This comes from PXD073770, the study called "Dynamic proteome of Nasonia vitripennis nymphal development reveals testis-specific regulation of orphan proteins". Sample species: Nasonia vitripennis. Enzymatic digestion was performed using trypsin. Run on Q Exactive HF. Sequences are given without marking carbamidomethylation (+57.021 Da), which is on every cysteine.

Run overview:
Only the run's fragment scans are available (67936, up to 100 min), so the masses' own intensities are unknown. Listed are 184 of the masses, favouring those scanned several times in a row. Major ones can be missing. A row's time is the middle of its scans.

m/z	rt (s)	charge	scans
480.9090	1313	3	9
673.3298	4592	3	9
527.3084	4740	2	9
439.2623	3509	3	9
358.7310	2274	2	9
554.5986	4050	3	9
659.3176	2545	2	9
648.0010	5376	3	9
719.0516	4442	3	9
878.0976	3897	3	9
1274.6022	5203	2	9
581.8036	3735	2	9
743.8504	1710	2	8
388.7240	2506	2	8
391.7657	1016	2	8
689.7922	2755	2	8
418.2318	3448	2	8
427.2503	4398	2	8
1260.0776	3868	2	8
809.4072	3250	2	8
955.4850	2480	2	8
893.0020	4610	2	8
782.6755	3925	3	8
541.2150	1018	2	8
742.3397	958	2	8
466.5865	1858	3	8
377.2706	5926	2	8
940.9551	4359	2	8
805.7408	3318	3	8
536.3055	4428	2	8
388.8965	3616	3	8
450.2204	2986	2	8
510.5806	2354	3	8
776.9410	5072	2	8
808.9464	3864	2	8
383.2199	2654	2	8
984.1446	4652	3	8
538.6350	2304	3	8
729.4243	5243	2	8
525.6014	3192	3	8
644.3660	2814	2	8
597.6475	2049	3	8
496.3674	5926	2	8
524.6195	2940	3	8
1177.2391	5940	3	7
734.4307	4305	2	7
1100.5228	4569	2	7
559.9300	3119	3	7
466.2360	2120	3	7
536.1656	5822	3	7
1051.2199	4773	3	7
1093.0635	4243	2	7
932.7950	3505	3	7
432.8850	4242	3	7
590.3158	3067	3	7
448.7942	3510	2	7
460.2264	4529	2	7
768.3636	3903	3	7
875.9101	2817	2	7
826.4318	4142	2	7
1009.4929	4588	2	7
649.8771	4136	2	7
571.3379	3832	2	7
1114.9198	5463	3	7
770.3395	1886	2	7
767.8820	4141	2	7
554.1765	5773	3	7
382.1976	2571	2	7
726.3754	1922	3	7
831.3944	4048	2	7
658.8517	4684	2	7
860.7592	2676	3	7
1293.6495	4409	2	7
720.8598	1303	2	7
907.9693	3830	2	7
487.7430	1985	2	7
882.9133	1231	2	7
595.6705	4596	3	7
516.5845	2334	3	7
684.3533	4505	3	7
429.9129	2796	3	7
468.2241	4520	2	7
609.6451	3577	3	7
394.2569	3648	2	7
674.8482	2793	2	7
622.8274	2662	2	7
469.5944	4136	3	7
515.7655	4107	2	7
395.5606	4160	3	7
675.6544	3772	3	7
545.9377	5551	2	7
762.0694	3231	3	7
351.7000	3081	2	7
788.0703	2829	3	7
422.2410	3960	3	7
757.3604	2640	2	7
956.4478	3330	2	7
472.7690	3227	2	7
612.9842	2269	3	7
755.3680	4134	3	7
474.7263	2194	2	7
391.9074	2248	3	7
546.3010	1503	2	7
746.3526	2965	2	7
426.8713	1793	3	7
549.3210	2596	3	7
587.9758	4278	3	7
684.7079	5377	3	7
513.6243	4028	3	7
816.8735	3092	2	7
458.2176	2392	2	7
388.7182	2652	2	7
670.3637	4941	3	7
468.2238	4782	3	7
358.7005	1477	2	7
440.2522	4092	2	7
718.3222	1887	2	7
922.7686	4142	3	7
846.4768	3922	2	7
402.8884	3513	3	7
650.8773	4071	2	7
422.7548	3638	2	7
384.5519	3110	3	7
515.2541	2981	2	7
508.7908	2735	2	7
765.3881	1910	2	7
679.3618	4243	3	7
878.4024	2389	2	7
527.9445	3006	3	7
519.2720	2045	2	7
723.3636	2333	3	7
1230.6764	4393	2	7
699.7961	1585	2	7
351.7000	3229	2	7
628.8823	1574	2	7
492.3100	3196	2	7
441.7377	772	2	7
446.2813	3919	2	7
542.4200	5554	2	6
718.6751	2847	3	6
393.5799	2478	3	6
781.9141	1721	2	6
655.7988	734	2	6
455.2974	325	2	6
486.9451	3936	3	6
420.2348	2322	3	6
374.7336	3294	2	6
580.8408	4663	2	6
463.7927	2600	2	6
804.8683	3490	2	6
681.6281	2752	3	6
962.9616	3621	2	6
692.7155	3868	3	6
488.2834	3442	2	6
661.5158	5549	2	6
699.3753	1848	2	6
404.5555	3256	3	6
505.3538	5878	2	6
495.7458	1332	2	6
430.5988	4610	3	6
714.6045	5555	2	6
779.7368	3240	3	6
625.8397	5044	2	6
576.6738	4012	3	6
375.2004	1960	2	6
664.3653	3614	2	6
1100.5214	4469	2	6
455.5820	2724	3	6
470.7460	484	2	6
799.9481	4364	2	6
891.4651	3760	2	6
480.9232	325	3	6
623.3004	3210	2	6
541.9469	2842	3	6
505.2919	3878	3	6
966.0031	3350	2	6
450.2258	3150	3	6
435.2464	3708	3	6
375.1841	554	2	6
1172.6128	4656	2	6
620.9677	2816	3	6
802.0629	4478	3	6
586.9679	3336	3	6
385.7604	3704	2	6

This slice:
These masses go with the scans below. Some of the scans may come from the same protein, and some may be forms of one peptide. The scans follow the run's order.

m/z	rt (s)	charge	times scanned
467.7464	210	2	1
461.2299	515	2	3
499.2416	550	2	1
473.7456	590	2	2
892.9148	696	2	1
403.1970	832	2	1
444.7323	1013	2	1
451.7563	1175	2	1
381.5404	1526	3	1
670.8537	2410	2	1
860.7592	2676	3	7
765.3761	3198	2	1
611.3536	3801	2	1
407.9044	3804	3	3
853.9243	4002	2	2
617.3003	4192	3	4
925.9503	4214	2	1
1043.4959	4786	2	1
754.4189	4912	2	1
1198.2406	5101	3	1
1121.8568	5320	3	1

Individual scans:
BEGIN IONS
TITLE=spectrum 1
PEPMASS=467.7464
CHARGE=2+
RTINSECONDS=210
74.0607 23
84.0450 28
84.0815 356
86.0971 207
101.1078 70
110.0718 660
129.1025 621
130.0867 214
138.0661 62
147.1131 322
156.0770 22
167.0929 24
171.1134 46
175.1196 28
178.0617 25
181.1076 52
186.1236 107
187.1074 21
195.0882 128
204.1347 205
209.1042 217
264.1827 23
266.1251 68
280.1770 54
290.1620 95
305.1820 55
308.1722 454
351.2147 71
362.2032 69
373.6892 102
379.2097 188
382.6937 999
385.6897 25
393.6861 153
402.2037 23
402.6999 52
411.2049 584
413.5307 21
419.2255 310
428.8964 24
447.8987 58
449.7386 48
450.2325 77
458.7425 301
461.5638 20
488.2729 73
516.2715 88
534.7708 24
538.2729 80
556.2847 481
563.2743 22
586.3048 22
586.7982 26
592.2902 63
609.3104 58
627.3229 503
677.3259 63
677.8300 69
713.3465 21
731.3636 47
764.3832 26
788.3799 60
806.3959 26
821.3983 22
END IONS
Proposed sequence: LGHAHGGTGK, probability 99%
Ion assignments:
382.6937: y8++
110.0718: imm H
129.1025: y1-H2O
411.2049: y9++
627.3229: y7
556.2847: y6
308.1722: b3
84.0815: imm K-NH3
147.1131: y1
419.2255: y5
458.7425: prec-H2O++
209.1042: HA internal
130.0867: y1-NH3
86.0971: imm L/I
204.1347: y2
379.2097: b4
195.0882: GH internal
186.1236: y2-H2O
373.6892: y8-H2O++
290.1620: b3-H2O
516.2715: b5
538.2729: y6-H2O
488.2729: a5
351.2147: a4
101.1078: imm K
362.2032: y4
266.1251: GHA internal
788.3799: b9
609.3104: y7-H2O
305.1820: y3
280.1770: a3
181.1076: HA-CO internal
731.3636: b8
171.1134: b2
764.3832: y8
385.6897: b9-H2O++
167.0929: GH-CO internal
402.2037: y5-NH3
74.0607: imm T
821.3983: y9
713.3465: b8-H2O
187.1074: y2-NH3

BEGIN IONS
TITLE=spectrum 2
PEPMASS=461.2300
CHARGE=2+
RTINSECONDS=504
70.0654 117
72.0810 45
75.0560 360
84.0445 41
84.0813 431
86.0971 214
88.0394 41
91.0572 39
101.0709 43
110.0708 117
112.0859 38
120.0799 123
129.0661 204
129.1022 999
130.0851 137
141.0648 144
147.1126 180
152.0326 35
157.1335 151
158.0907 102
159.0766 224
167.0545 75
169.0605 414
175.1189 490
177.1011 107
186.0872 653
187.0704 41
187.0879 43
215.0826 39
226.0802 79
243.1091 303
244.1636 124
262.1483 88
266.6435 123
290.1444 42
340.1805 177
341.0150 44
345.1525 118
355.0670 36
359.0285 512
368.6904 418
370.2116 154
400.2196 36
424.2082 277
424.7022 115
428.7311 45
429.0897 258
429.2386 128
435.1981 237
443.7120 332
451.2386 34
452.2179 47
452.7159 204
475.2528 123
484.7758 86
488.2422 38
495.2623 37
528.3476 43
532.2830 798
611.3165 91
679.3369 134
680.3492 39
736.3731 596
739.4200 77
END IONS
Proposed sequence: GQGFGGKDR, probability 99%
Ion assignments:
532.2830: y5
186.0872: b2
736.3731: y7
175.1189: y1
84.0813: imm K-NH3
368.6904: y7++
169.0605: b2-NH3
243.1091: b3
424.2082: y8-NH3++
452.7159: prec-NH3++
340.1805: y6++
266.6435: y5++
120.0799: imm F
158.0907: a2
226.0802: b3-NH3
101.0709: imm Q
290.1444: y2
84.0445: imm Q-NH3
88.0394: imm D
112.0859: imm R-NH3

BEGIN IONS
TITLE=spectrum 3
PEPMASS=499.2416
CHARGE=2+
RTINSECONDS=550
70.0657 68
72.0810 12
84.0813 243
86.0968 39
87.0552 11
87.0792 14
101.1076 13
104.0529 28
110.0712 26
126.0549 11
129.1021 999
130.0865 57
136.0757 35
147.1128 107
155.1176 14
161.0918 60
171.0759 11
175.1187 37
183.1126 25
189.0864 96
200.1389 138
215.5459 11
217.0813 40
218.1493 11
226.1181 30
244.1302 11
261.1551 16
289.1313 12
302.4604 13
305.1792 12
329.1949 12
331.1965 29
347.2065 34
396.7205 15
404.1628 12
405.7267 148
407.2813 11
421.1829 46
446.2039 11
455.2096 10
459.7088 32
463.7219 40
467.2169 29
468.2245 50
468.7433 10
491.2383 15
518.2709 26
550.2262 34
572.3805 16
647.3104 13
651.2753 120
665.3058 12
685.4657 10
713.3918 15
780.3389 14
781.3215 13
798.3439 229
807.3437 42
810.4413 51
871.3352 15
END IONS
Proposed sequence: AKFTECNK, probability 99%
Ion assignments:
129.1021: y1-H2O
84.0813: imm K-NH3
798.3439: y6
200.1389: b2
651.2753: y5
147.1128: y1
130.0865: y1-NH3
421.1829: y3
463.7219: y7++
347.2065: b3
550.2262: y4
183.1126: b2-NH3
261.1551: y2
780.3389: y6-H2O
781.3215: y6-NH3
101.1076: imm K
404.1628: y3-NH3
329.1949: b3-H2O
244.1302: y2-NH3
87.0552: imm N
455.2096: y7-NH3++

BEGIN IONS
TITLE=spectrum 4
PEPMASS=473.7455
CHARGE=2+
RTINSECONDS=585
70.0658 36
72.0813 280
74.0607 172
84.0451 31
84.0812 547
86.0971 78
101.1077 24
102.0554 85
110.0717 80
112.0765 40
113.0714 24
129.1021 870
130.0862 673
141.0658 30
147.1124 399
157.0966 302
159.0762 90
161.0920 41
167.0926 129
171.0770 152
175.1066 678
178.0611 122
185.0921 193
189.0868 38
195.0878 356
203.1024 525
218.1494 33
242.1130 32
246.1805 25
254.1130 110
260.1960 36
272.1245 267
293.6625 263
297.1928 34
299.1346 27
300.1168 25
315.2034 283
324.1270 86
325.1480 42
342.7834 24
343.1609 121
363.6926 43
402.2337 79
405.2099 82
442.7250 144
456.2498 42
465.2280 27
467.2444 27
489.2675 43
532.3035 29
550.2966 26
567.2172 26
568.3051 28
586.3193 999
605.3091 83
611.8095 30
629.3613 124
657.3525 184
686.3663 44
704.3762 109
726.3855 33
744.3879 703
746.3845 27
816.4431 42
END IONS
Proposed sequence: TTSAPSSPAK, probability 99%
Ion assignments:
586.3193: y6
129.1021: y1-H2O
744.3879: y8
175.1066: a2
130.0862: y1-NH3
84.0812: imm K-NH3
203.1024: b2
147.1124: y1
315.2034: y3
272.1245: b3-H2O
293.6625: y6++
185.0921: b2-H2O
657.3525: y7
74.0607: a1
171.0770: TS-H2O internal
343.1609: b4-H2O
159.0762: SA internal
402.2337: y4
489.2675: y5
363.6926: y8-H2O++
161.0920: TS-CO internal
189.0868: TS internal
70.0658: imm P
297.1928: y3-H2O
218.1494: y2
141.0658: SA-H2O internal
568.3051: y6-H2O
465.2280: prec-NH3++
101.1077: imm K

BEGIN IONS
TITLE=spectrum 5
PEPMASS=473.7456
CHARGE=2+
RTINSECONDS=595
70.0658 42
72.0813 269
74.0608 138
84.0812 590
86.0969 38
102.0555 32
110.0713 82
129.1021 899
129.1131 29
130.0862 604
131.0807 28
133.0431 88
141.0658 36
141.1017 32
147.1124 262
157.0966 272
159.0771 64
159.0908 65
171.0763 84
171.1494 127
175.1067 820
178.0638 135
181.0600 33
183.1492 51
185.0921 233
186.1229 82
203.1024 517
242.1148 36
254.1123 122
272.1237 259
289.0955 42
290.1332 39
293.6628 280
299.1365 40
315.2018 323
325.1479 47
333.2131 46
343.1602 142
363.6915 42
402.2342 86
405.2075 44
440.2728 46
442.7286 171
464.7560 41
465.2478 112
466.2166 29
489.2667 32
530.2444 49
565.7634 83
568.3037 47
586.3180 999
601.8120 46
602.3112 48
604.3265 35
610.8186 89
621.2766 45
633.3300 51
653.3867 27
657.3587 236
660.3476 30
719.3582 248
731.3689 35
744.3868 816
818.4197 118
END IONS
The same precursor as scan 4 and at about the same time. Shared peaks include that scan's y1, y3, y4, y5, y6, y6++, y7 and y8.
Proposed sequence: TTSAPSSPAK, probability 99%
Ion assignments:
586.3180: y6
129.1021: y1-H2O
175.1067: a2
744.3868: y8
130.0862: y1-NH3
84.0812: imm K-NH3
203.1024: b2
315.2018: y3
293.6628: y6++
147.1124: y1
272.1237: b3-H2O
657.3587: y7
185.0921: b2-H2O
343.1602: b4-H2O
74.0608: a1
402.2342: y4
159.0771: SA internal
568.3037: y6-H2O
363.6915: y8-H2O++
70.0658: imm P
290.1332: b3
141.0658: SA-H2O internal
489.2667: y5
131.0807: SA-CO internal
Probable second peptide in the scan: KVDAAESVK/2 at m/z 473.76, with y3 333.2131, y6 604.3265, y7 719.3582, y8 818.4197

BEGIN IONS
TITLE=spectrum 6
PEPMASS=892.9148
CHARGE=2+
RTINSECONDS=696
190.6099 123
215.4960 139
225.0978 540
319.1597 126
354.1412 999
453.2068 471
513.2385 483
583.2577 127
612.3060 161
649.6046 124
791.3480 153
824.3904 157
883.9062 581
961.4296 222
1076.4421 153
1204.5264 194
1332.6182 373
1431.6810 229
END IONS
Proposed sequence: SHEVKQDGYEVGHDGK, probability 99%
Ion assignments:
354.1412: b3
883.9062: prec-H2O++
225.0978: b2
513.2385: y5
453.2068: b4
1332.6182: y12
1431.6810: y13
961.4296: y9
1204.5264: y11
612.3060: y6
824.3904: b7
791.3480: b14++
319.1597: y3

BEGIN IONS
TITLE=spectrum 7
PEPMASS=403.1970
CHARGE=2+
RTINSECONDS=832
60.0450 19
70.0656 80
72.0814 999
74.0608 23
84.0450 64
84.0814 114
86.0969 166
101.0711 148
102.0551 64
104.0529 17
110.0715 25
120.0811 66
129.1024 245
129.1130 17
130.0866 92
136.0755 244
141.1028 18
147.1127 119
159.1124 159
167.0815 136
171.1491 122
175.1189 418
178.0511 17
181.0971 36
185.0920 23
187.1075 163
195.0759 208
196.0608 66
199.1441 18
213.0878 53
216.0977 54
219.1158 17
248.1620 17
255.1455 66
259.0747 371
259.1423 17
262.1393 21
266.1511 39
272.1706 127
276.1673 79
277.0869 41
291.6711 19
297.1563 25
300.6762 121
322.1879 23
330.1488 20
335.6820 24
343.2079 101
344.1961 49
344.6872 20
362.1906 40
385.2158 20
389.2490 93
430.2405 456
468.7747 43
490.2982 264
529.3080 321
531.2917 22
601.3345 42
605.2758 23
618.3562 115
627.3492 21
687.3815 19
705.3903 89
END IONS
Proposed sequence: EM[Oxidation]VSAPR, probability 99%
Ion assignments:
72.0814: imm V
430.2405: y4
175.1189: y1
259.0747: b2-H2O
529.3080: y5
272.1706: y2
343.2079: y3
70.0656: imm P
255.1455: y2-NH3
102.0551: a1
84.0450: imm E-H2O
213.0878: b2-CH4SO
277.0869: b2
60.0450: imm S
129.1130: imm R
104.0529: imm M
Probable second peptide in the scan: VSQTITR/2 at m/z 402.73, with b2 187.1075, y2 276.1673, y3 389.2490, y4 490.2982, y5 618.3562, y6 705.3903

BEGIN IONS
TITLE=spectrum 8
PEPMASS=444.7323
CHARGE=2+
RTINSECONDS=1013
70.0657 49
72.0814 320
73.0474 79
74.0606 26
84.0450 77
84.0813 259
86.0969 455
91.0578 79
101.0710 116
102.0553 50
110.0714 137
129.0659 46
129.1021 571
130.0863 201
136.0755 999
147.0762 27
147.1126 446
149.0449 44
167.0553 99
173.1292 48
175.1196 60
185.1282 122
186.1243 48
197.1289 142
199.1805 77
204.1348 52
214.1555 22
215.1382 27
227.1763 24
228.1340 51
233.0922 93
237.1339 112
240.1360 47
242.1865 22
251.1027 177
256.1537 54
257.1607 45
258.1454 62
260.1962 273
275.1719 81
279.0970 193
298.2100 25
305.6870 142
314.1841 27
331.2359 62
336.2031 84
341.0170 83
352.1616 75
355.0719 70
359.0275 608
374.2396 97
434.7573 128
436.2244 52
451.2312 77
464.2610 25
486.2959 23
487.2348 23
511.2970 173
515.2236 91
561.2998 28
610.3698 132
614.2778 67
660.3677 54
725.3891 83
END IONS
Proposed sequence: YDVHVQK, probability 99%
Ion assignments:
136.0755: imm Y
129.1021: y1-H2O
147.1126: y1
72.0814: imm V
84.0813: imm K-NH3
130.0863: y1-NH3
279.0970: b2
251.1027: a2
511.2970: y4
305.6870: y5++
110.0714: imm H
610.3698: y5
101.0710: imm Q
237.1339: VH internal
374.2396: y3
515.2236: b4
336.2031: VHV internal
725.3891: y6
275.1719: y2
84.0450: imm Q-NH3
451.2312: DVHV internal
352.1616: DVH internal
258.1454: y2-NH3
256.1537: y4++
436.2244: prec-NH3++
228.1340: VQ internal
257.1607: y2-H2O
464.2610: VHVQ internal

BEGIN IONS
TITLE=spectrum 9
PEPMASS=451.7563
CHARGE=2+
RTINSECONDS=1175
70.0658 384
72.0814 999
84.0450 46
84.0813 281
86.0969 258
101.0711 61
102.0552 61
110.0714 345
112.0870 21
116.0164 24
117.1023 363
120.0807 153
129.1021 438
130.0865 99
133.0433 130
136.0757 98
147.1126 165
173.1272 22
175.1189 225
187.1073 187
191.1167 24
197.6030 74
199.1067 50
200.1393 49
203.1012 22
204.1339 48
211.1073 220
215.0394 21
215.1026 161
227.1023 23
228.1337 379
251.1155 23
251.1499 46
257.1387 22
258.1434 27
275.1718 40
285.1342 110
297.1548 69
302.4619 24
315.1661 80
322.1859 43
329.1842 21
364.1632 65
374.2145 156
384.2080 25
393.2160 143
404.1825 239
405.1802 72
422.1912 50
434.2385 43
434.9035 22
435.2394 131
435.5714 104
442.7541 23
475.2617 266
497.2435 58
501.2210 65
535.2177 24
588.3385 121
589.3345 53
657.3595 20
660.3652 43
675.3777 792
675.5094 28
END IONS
Proposed sequence: VQSLTGAAR, probability 99%
Ion assignments:
72.0814: imm V
675.3777: y7
228.1337: b2
475.2617: y5
86.0969: imm L/I
175.1189: y1
211.1073: b2-NH3
374.2145: y4
393.2160: y8-H2O++
315.1661: b3
297.1548: b3-H2O
101.0711: imm Q
200.1393: a2
84.0450: imm Q-NH3
442.7541: prec-H2O++
329.1842: y7-H2O++
112.0870: imm R-NH3
657.3595: b7

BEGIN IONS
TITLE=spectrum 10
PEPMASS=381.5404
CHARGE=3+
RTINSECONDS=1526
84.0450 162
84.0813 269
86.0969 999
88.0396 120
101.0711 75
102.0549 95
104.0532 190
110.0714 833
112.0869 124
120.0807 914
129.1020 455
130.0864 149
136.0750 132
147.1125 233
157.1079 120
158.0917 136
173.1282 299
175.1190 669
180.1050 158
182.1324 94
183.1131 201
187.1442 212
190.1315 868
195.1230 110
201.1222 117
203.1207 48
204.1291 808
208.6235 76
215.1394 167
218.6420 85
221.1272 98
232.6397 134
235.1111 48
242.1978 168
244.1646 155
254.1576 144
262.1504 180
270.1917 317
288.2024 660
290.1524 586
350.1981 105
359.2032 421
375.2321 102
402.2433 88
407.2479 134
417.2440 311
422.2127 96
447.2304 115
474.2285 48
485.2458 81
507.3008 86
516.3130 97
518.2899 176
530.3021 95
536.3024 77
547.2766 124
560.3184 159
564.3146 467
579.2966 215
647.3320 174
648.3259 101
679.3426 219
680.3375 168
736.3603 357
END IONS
Proposed sequence: RLHGDFEIR, probability 99%
Ion assignments:
86.0969: imm L/I
120.0807: imm F
110.0714: imm H
204.1291: b3++
175.1190: y1
288.2024: y2
290.1524: b5++
564.3146: y4
736.3603: y6
270.1917: b2
417.2440: y3
679.3426: y5
579.2966: b5
242.1978: a2
84.0450: imm E-H2O
158.0917: y1-NH3
232.6397: b4++
407.2479: b3
112.0869: imm R-NH3
157.1079: y1-H2O
88.0396: imm D
195.1230: b3-H2O++
102.0549: imm E
485.2458: y8-NH3++

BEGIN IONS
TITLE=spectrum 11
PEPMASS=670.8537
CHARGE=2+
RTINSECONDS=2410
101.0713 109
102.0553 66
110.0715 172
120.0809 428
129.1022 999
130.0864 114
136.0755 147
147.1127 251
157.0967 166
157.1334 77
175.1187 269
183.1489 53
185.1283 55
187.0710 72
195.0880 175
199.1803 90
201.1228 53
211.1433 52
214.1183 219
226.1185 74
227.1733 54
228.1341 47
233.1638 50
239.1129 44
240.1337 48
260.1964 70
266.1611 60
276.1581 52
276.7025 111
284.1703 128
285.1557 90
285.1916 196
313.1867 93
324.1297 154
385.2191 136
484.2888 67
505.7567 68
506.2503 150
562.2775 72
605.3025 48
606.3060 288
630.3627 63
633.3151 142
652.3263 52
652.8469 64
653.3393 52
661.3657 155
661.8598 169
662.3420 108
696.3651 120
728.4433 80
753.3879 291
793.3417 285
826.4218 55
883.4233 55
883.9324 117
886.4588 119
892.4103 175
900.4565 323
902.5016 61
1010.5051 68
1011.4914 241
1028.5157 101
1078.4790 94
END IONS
Proposed sequence: GVGVQFGPDVTHK, probability 99%
Ion assignments:
129.1022: a2
120.0809: imm F
900.4565: y8
753.3879: y7
147.1127: y1
1011.4914: y9-NH3
214.1183: b3
285.1916: a4
110.0715: imm H
157.0967: b2
506.2503: y9-NH3++
385.2191: y3
284.1703: y2
696.3651: y6
130.0864: y1-NH3
101.0713: imm Q
662.3420: prec-NH3++
1028.5157: y9
313.1867: b4
285.1557: GVQ internal
1010.5051: y9-H2O
505.7567: y9-H2O++
484.2888: y4
266.1611: y2-H2O
883.4233: y8-NH3
201.1228: VT internal
228.1341: VQ internal
239.1129: TH internal

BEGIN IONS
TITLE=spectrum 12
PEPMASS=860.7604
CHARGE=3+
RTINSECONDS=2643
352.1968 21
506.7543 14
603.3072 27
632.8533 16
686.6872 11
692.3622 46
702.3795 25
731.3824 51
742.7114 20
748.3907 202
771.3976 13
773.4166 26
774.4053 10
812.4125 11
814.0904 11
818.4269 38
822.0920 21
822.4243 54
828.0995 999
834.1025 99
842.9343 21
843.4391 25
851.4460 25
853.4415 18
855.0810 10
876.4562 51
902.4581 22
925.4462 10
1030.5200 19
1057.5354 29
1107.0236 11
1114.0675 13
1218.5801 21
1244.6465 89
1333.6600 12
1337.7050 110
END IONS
Proposed sequence: unassigned

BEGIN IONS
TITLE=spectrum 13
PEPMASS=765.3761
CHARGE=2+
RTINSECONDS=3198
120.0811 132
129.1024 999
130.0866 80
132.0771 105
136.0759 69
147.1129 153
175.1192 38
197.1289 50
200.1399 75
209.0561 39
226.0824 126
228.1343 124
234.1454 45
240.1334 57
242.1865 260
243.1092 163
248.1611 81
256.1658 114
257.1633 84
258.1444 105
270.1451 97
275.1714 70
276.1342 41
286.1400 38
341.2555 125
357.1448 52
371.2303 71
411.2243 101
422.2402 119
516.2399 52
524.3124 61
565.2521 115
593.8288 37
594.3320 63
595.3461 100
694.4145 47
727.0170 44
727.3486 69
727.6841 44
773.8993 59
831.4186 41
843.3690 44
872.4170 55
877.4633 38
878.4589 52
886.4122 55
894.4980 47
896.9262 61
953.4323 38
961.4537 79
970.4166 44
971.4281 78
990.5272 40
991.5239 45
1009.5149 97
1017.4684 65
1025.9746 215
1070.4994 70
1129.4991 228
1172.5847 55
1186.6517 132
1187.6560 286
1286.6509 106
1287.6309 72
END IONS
Proposed sequence: NQNYDEAVALYTK isolated at M+1, probability 85%; or something unlisted, probability 15%
Ion assignments:
129.1024: y1-H2O
243.1092: b2
147.1129: y1
226.0824: b2-NH3
411.2243: y3
595.3461: y5
1009.5149: y9
248.1611: y2
130.0866: y1-NH3
136.0759: imm Y
524.3124: y4
1172.5847: y10
878.4589: y8-NH3 M+1
694.4145: y6
894.4980: y8
877.4633: y8-NH3

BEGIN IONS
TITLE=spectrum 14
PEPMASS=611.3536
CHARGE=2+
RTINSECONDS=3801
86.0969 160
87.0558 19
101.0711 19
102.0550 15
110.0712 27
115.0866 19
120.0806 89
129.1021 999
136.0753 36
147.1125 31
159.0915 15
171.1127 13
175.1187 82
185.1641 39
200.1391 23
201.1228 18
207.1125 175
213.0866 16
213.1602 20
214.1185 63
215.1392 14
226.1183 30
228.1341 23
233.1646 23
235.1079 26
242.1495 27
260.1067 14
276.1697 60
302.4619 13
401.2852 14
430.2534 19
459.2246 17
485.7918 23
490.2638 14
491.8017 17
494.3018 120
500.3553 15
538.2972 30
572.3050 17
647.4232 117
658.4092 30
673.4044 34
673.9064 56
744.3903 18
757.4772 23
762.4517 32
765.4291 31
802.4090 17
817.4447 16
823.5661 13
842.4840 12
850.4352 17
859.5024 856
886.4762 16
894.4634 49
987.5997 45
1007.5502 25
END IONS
Proposed sequence: SFKPDFVLIR, probability 99%
Ion assignments:
859.5024: y7
207.1125: a2
86.0969: imm L/I
494.3018: y8++
647.4232: y5
120.0806: imm F
175.1187: y1
276.1697: FK internal
987.5997: y8
185.1641: VL-CO internal
762.4517: y6
235.1079: b2
485.7918: y8-NH3++
213.1602: VL internal
430.2534: y7++
572.3050: PDFVL internal
459.2246: PDFV internal
213.0866: PD internal
500.3553: y4
401.2852: y3
842.4840: y7-NH3

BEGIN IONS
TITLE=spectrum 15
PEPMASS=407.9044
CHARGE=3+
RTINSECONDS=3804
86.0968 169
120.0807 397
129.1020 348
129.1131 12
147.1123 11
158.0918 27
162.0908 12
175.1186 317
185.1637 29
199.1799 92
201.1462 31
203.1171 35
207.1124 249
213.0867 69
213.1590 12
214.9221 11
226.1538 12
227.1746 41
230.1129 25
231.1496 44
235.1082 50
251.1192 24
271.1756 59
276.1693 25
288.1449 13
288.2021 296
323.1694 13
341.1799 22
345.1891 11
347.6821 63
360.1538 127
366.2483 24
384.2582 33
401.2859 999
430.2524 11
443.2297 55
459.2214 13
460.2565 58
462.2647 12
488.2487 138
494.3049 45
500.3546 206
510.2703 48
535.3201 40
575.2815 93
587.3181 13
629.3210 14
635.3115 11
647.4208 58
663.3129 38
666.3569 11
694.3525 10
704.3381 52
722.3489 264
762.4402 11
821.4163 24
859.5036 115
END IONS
The same neutral mass as scan 14, in a different charge state and at about the same time. The peaks in common include scan 14's y1, y3, y4, y5, y6, y7, y7++ and y8++.
Proposed sequence: SFKPDFVLIR, probability 99%
Ion assignments:
401.2859: y3
120.0807: imm F
175.1186: y1
288.2021: y2
722.3489: b6
207.1124: a2
500.3546: y4
86.0968: imm L/I
488.2487: FKPD internal
360.1538: PDF internal
859.5036: y7
575.2815: b5
199.1799: LI-CO internal
213.0867: PD internal
271.1756: y2-NH3
460.2565: b4
647.4208: y5
443.2297: b4-NH3
704.3381: b6-H2O
235.1082: b2
494.3049: y8++
227.1746: LI internal
384.2582: y3-NH3
201.1462: y3++
185.1637: VL-CO internal
158.0918: y1-NH3
276.1693: FK internal
821.4163: b7
341.1799: KPD internal
459.2214: PDFV internal
288.1449: b5++
213.1590: VL internal
129.1131: imm R
226.1538: KP internal
762.4402: y6
430.2524: y7++
345.1891: b3-H2O
694.3525: a6

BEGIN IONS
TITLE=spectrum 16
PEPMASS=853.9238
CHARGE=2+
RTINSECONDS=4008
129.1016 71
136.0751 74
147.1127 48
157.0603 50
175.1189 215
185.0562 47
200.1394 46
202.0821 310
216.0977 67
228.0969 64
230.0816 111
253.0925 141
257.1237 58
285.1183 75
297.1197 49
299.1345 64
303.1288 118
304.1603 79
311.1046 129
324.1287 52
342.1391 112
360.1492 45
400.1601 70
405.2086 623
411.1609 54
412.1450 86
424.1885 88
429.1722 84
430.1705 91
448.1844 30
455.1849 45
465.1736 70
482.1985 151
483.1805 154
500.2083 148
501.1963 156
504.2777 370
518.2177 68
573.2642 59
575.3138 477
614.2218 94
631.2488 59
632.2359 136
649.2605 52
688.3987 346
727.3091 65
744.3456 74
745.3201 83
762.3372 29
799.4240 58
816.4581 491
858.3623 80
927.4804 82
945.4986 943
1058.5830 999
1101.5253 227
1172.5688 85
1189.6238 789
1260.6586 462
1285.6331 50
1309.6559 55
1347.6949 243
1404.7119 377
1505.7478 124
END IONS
Proposed sequence: SNTGSAMLEQLAVTER, probability 99%
Ion assignments:
1058.5830: y9
945.4986: y8
1189.6238: y10
405.2086: y3
816.4581: y7
575.3138: y5
1260.6586: y11
1404.7119: y13
504.2777: y4
688.3987: y6
202.0821: b2
1347.6949: y12
175.1189: y1
501.1963: b6-NH3
500.2083: b6-H2O
632.2359: b7-NH3
1505.7478: y14
303.1288: b3
342.1391: b4-H2O
429.1722: b5-H2O
745.3201: b8-NH3
927.4804: y8-H2O
304.1603: y2
285.1183: b3-H2O
518.2177: b6
216.0977: NT internal
631.2488: b7-H2O
799.4240: y7-NH3
649.2605: b7
185.0562: b2-NH3
360.1492: b4
762.3372: b8

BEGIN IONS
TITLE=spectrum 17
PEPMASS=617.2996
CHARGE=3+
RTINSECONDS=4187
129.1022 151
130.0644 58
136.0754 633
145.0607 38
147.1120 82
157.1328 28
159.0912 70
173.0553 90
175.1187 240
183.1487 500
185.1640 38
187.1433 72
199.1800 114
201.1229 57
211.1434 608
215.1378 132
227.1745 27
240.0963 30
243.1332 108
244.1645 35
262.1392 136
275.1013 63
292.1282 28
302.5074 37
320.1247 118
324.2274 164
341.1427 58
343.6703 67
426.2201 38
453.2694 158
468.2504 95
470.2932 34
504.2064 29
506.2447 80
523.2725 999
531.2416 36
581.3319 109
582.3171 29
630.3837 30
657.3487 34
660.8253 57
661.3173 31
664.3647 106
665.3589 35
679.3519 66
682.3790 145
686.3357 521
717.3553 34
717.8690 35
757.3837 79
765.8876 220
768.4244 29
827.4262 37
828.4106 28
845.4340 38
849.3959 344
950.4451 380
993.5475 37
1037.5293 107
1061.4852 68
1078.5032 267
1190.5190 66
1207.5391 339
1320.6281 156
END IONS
Proposed sequence: DGFPLIEQTYYPNHR, probability 99%
Ion assignments:
523.2725: y4
136.0754: imm Y
211.1434: PL internal
686.3357: y5
183.1487: PL-CO internal
950.4451: y7
849.3959: y6
1207.5391: y9
1078.5032: y8
175.1187: y1
765.8876: y12++
324.2274: PLI internal
453.2694: PLIE internal
1320.6281: y10
682.3790: PLIEQT internal
262.1392: y4++
215.1378: IE-CO internal
320.1247: b3
199.1800: LI-CO internal
581.3319: PLIEQ internal
243.1332: IE internal
173.0553: b2
506.2447: y4-NH3
1061.4852: y8-NH3
343.6703: y5++
1190.5190: y9-NH3
145.0607: a2
426.2201: y3
531.2416: y8-NH3++
717.3553: y11++
292.1282: a3
227.1745: LI internal

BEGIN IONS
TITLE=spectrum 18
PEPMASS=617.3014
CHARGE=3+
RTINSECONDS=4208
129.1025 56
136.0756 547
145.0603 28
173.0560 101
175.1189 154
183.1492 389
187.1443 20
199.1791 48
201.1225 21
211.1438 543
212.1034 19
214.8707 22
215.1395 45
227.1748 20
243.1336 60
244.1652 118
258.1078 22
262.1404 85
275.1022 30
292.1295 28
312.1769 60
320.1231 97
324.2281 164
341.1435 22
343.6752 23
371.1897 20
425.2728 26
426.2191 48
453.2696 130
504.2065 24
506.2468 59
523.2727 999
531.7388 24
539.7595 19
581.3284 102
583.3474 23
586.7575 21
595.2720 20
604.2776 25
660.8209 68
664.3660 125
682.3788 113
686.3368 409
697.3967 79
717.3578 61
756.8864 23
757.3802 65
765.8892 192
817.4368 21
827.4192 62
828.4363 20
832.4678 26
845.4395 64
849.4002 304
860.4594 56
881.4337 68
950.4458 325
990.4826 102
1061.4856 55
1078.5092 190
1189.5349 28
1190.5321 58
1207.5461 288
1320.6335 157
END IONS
The same precursor as scan 17 and at about the same time. Shared peaks include scan 17's y5++, y6, y7, y8, y9, y10, y11++ and y12++.
Proposed sequence: DGFPLIEQTYYPNHR, probability 99%
Ion assignments:
523.2727: y4
136.0756: imm Y
211.1438: PL internal
686.3368: y5
183.1492: PL-CO internal
950.4458: y7
849.4002: y6
1207.5461: y9
765.8892: y12++
1078.5092: y8
324.2281: PLI internal
1320.6335: y10
175.1189: y1
453.2696: PLIE internal
682.3788: PLIEQT internal
581.3284: PLIEQ internal
173.0560: b2
320.1231: b3
262.1404: y4++
660.8209: y10++
757.3802: y12-NH3++
717.3578: y11++
312.1769: y2
243.1336: IE internal
506.2468: y4-NH3
1190.5321: y9-NH3
1061.4856: y8-NH3
426.2191: y3
199.1791: LI-CO internal
215.1395: IE-CO internal
1189.5349: y9-H2O
145.0603: a2
292.1295: a3
604.2776: y9++
756.8864: y12-H2O++
343.6752: y5++
258.1078: EQ internal
227.1748: LI internal
371.1897: IEQ internal
595.2720: y9-H2O++
539.7595: y8++
212.1034: PN internal

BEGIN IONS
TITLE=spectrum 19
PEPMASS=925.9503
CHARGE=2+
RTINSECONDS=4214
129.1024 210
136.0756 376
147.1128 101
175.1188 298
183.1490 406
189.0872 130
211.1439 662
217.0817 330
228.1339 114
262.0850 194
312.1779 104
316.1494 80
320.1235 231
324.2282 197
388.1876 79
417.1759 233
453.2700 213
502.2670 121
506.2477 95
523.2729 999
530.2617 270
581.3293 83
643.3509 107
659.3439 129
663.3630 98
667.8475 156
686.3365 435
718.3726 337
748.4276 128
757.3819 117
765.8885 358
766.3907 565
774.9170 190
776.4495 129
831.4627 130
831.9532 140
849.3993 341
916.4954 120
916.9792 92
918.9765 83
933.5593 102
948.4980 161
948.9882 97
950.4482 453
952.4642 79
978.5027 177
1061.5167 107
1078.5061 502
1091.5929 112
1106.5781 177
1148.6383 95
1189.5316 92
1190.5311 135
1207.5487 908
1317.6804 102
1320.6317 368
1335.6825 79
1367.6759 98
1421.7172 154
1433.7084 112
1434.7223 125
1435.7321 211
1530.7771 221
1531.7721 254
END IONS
Proposed sequence: DGFPLIEQTYYPNHR isolated at M+1, probability 99%
Ion assignments:
523.2729: y4
1207.5487: y9
211.1439: PL internal
766.3907: y12++ M+1
1078.5061: y8
950.4482: y7
686.3365: y5
183.1490: PL-CO internal
136.0756: imm Y
1320.6317: y10
765.8885: y12++
849.3993: y6
175.1188: y1
530.2617: b5
1531.7721: y12 M+1
417.1759: b4
320.1235: b3
1530.7771: y12
453.2700: PLIE internal
1435.7321: y11 M+2
324.2282: PLI internal
1190.5311: y9-NH3
1434.7223: y11 M+1
502.2670: a5
757.3819: y12-NH3++
1433.7084: y11
643.3509: b6
312.1779: y2
506.2477: y4-NH3
1189.5316: y9-H2O
581.3293: PLIEQ internal

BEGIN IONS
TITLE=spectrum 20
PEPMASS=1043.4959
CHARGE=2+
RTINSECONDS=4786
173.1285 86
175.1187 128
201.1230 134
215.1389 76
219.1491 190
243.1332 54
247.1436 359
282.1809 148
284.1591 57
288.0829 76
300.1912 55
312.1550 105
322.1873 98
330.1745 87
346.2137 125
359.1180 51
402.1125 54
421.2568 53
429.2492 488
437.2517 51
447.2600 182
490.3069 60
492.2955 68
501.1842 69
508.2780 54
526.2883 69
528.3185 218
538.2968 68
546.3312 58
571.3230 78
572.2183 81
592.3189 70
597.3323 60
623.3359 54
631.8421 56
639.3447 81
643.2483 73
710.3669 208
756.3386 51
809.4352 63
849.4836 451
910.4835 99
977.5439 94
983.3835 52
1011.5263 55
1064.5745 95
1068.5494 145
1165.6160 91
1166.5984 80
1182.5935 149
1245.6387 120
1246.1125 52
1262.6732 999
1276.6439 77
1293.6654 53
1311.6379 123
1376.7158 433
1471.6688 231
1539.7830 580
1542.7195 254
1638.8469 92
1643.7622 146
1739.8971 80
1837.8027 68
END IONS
Proposed sequence: ELSLTACENGTTVSMAVFR, probability 99%
Ion assignments:
1542.7195: y14
1471.6688: y13
710.3669: y6
1182.5935: y11
1643.7622: y15
1068.5494: y10
175.1187: y1
1311.6379: y12
312.1550: b3-H2O
910.4835: y8
322.1873: y2
215.1389: a2
526.2883: b5-H2O
492.2955: y4
809.4352: y7
597.3323: b6-H2O
1011.5263: y9
243.1332: b2
623.3359: y5
421.2568: y3
Probable second peptide in the scan: FVVTVYNPTSQPLTTYVR/2 at m/z 1043.06, with b2 247.1436, b3 346.2137, y3 437.2517, b4 447.2600, y4 538.2968, b5 546.3312, y5 639.3447, y7 849.4836, y8 977.5439, y9 1064.5745, y10 1165.6160, y11 1262.6732, y12 1376.7158, y13 1539.7830, y14 1638.8469, y15 1739.8971

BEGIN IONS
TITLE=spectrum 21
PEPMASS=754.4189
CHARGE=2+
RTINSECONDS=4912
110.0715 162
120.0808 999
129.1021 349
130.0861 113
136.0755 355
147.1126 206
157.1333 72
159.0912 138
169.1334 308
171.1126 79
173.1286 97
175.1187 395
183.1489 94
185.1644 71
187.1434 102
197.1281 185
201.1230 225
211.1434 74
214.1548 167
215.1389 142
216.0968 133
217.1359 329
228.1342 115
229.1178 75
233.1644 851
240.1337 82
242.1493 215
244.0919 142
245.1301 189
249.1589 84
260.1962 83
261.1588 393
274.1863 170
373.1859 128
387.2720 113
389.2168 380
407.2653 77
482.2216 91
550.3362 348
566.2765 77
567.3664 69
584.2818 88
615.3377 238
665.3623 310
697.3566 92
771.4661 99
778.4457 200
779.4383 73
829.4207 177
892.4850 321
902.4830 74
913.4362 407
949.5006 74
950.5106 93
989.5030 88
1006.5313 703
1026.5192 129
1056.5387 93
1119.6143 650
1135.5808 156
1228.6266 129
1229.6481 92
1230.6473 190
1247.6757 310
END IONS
Proposed sequence: FLQLNNLDYIVR, probability 99%
Ion assignments:
120.0808: imm F
233.1644: a2
1006.5313: y8
1119.6143: y9
175.1187: y1
261.1588: b2
389.2168: b3
136.0755: imm Y
550.3362: y4
892.4850: y7
1247.6757: y10
665.3623: y5
615.3377: y10-H2O++
201.1230: LD-CO internal
242.1493: LQ internal
778.4457: y6
1230.6473: y10-NH3
274.1863: y2
214.1548: LQ-CO internal
228.1342: LN internal
387.2720: y3
1229.6481: y10-H2O
989.5030: y8-NH3
229.1178: LD internal

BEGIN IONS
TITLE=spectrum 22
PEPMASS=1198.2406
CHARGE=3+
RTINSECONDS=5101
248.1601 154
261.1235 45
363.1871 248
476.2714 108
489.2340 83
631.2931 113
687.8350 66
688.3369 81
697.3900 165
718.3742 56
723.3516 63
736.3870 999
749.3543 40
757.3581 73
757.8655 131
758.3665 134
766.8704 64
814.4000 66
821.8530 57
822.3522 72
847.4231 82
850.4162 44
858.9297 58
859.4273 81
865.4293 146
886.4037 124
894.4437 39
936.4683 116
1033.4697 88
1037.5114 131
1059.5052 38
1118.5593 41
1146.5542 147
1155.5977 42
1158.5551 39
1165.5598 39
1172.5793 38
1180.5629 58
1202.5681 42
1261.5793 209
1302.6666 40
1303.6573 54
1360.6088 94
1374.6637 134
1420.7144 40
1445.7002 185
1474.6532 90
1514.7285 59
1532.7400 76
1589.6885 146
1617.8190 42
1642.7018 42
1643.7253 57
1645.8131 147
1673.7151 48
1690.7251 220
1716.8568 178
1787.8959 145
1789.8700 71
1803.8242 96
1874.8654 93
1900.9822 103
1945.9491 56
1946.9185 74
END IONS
Proposed sequence: ARAENSQEFLDLASLAALTDNYCTAEPYIDTK isolated at M+2, probability 99%
Ion assignments:
736.3870: y6
363.1871: y3
1690.7251: y14
1261.5793: b11
1445.7002: b13
1716.8568: b16
248.1601: y2
1146.5542: b10
1645.8131: b15
1589.6885: y13
865.4293: y7
1787.8959: b17
1374.6637: b12
758.3665: b14-H2O++ M+1
757.8655: b14-H2O++
1037.5114: y9
886.4037: b8
936.4683: y8
631.2931: b11++
476.2714: y4
1900.9822: b18
1803.8242: y15
1360.6088: y11
1474.6532: y12
1033.4697: b9
489.2340: PYID internal
847.4231: y7-H2O
859.4273: b16++ M+1
688.3369: b12++ M+1
1532.7400: b14
757.3581: b7
814.4000: b15-H2O++
687.8350: b12++
766.8704: b14++
723.3516: b13++
1514.7285: b14-H2O
858.9297: b16++
718.3742: y6-H2O
261.1235: PY internal
850.4162: b16-NH3++
1617.8190: a15
1118.5593: a10
894.4437: b17++
1165.5598: y21++

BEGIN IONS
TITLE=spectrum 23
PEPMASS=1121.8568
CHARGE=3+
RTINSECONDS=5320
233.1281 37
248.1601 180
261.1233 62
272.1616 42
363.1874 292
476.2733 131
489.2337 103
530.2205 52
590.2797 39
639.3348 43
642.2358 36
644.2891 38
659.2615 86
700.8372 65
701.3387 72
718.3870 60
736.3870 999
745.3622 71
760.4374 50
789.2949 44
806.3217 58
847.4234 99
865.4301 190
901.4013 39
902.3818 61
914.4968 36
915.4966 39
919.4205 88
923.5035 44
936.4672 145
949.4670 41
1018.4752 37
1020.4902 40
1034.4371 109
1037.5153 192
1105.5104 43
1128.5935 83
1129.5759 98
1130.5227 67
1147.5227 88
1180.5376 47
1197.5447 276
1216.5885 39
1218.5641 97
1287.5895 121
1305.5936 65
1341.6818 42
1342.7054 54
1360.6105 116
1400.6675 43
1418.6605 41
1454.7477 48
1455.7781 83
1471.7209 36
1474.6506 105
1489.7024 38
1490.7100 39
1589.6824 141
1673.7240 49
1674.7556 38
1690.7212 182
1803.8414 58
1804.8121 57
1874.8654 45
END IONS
Proposed sequence: AENSQEFLDLASLAALTDNYCTAEPYIDTK, probability 99%
Ion assignments:
736.3870: y6
363.1874: y3
1197.5447: y10
1037.5153: y9
865.4301: y7
1690.7212: y14
248.1601: y2
936.4672: y8
1589.6824: y13
476.2733: y4
1287.5895: b12-H2O
1360.6105: y11
1034.4371: b9
1474.6506: y12
489.2337: PYID internal
847.4234: y7-H2O
1218.5641: b11
919.4205: b8
1147.5227: b10
659.2615: b6
1305.5936: b12
261.1233: PY internal
902.3818: b8-NH3
530.2205: b5
1874.8654: y16
639.3348: y5
1400.6675: b13-H2O
272.1616: LAS internal
1020.4902: y9-NH3
901.4013: b8-H2O
590.2797: PYIDT internal
1490.7100: b14 M+1
1489.7024: b14
233.1281: PY-CO internal
642.2358: b6-NH3

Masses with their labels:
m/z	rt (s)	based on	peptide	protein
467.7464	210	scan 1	LGHAHGGTGK	ATP-grasp domain-containing protein (A0A7M7QMB8)
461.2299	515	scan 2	GQGFGGKDR	ATP-grasp domain-containing protein (A0A7M7QMB8)
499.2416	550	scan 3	AKFTECNK	Serine/threonine-protein phosphatase 5 (A0A7M7J009)
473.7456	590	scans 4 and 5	TTSAPSSPAK	ATP-grasp domain-containing protein (A0A7M7QMB8)
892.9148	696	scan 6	SHEVKQDGYEVGHDGK	Serine/threonine-protein phosphatase 5 (A0A7M7J009)
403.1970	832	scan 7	EM[Oxidation]VSAPR	ATP-grasp domain-containing protein (A0A7M7QMB8)
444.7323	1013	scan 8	YDVHVQK	ATP-grasp domain-containing protein (A0A7M7QMB8)
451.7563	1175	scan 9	VQSLTGAAR	ATP-grasp domain-containing protein (A0A7M7QMB8)
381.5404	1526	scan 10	RLHGDFEIR	ATP-grasp domain-containing protein (A0A7M7QMB8)
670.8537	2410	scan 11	GVGVQFGPDVTHK	Serine/threonine-protein phosphatase 5 (A0A7M7J009)
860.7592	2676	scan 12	not assigned	-
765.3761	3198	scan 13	NQNYDEAVALYTK isolated at M+1	Serine/threonine-protein phosphatase 5 (A0A7M7J009)
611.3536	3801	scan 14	SFKPDFVLIR	ATP-grasp domain-containing protein (A0A7M7QMB8)
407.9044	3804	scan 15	SFKPDFVLIR	ATP-grasp domain-containing protein (A0A7M7QMB8)
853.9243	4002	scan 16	SNTGSAMLEQLAVTER	ATP-grasp domain-containing protein (A0A7M7QMB8)
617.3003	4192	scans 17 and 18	DGFPLIEQTYYPNHR	ATP-grasp domain-containing protein (A0A7M7QMB8)
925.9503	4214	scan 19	DGFPLIEQTYYPNHR isolated at M+1	ATP-grasp domain-containing protein (A0A7M7QMB8)
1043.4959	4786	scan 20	ELSLTACENGTTVSMAVFR	ATP-grasp domain-containing protein (A0A7M7QMB8)
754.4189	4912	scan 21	FLQLNNLDYIVR	Serine/threonine-protein phosphatase 5 (A0A7M7J009)
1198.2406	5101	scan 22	ARAENSQEFLDLASLAALTDNYCTAEPYIDTK isolated at M+2	ATP-grasp domain-containing protein (A0A7M7QMB8)
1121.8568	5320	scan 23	AENSQEFLDLASLAALTDNYCTAEPYIDTK	ATP-grasp domain-containing protein (A0A7M7QMB8)

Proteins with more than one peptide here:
- Scans 1, 2, 4, 5, 7, 8, 9, 10, 14, 15, 16, 17, 18, 19, 20, 22 and 23: 13 peptides of ATP-grasp domain-containing protein (A0A7M7QMB8). These scans cover residues 28-37, 46-54, 71-79, 101-109, 117-135, 143-152, 206-227, 234-282 and 301-316 of its 534 residues.
- Scans 3, 6, 11, 13 and 21: 5 peptides of Serine/threonine-protein phosphatase 5 (100119577, A0A7M7J009). These scans cover residues 33-45, 126-133 and 393-433 of its 490 residues.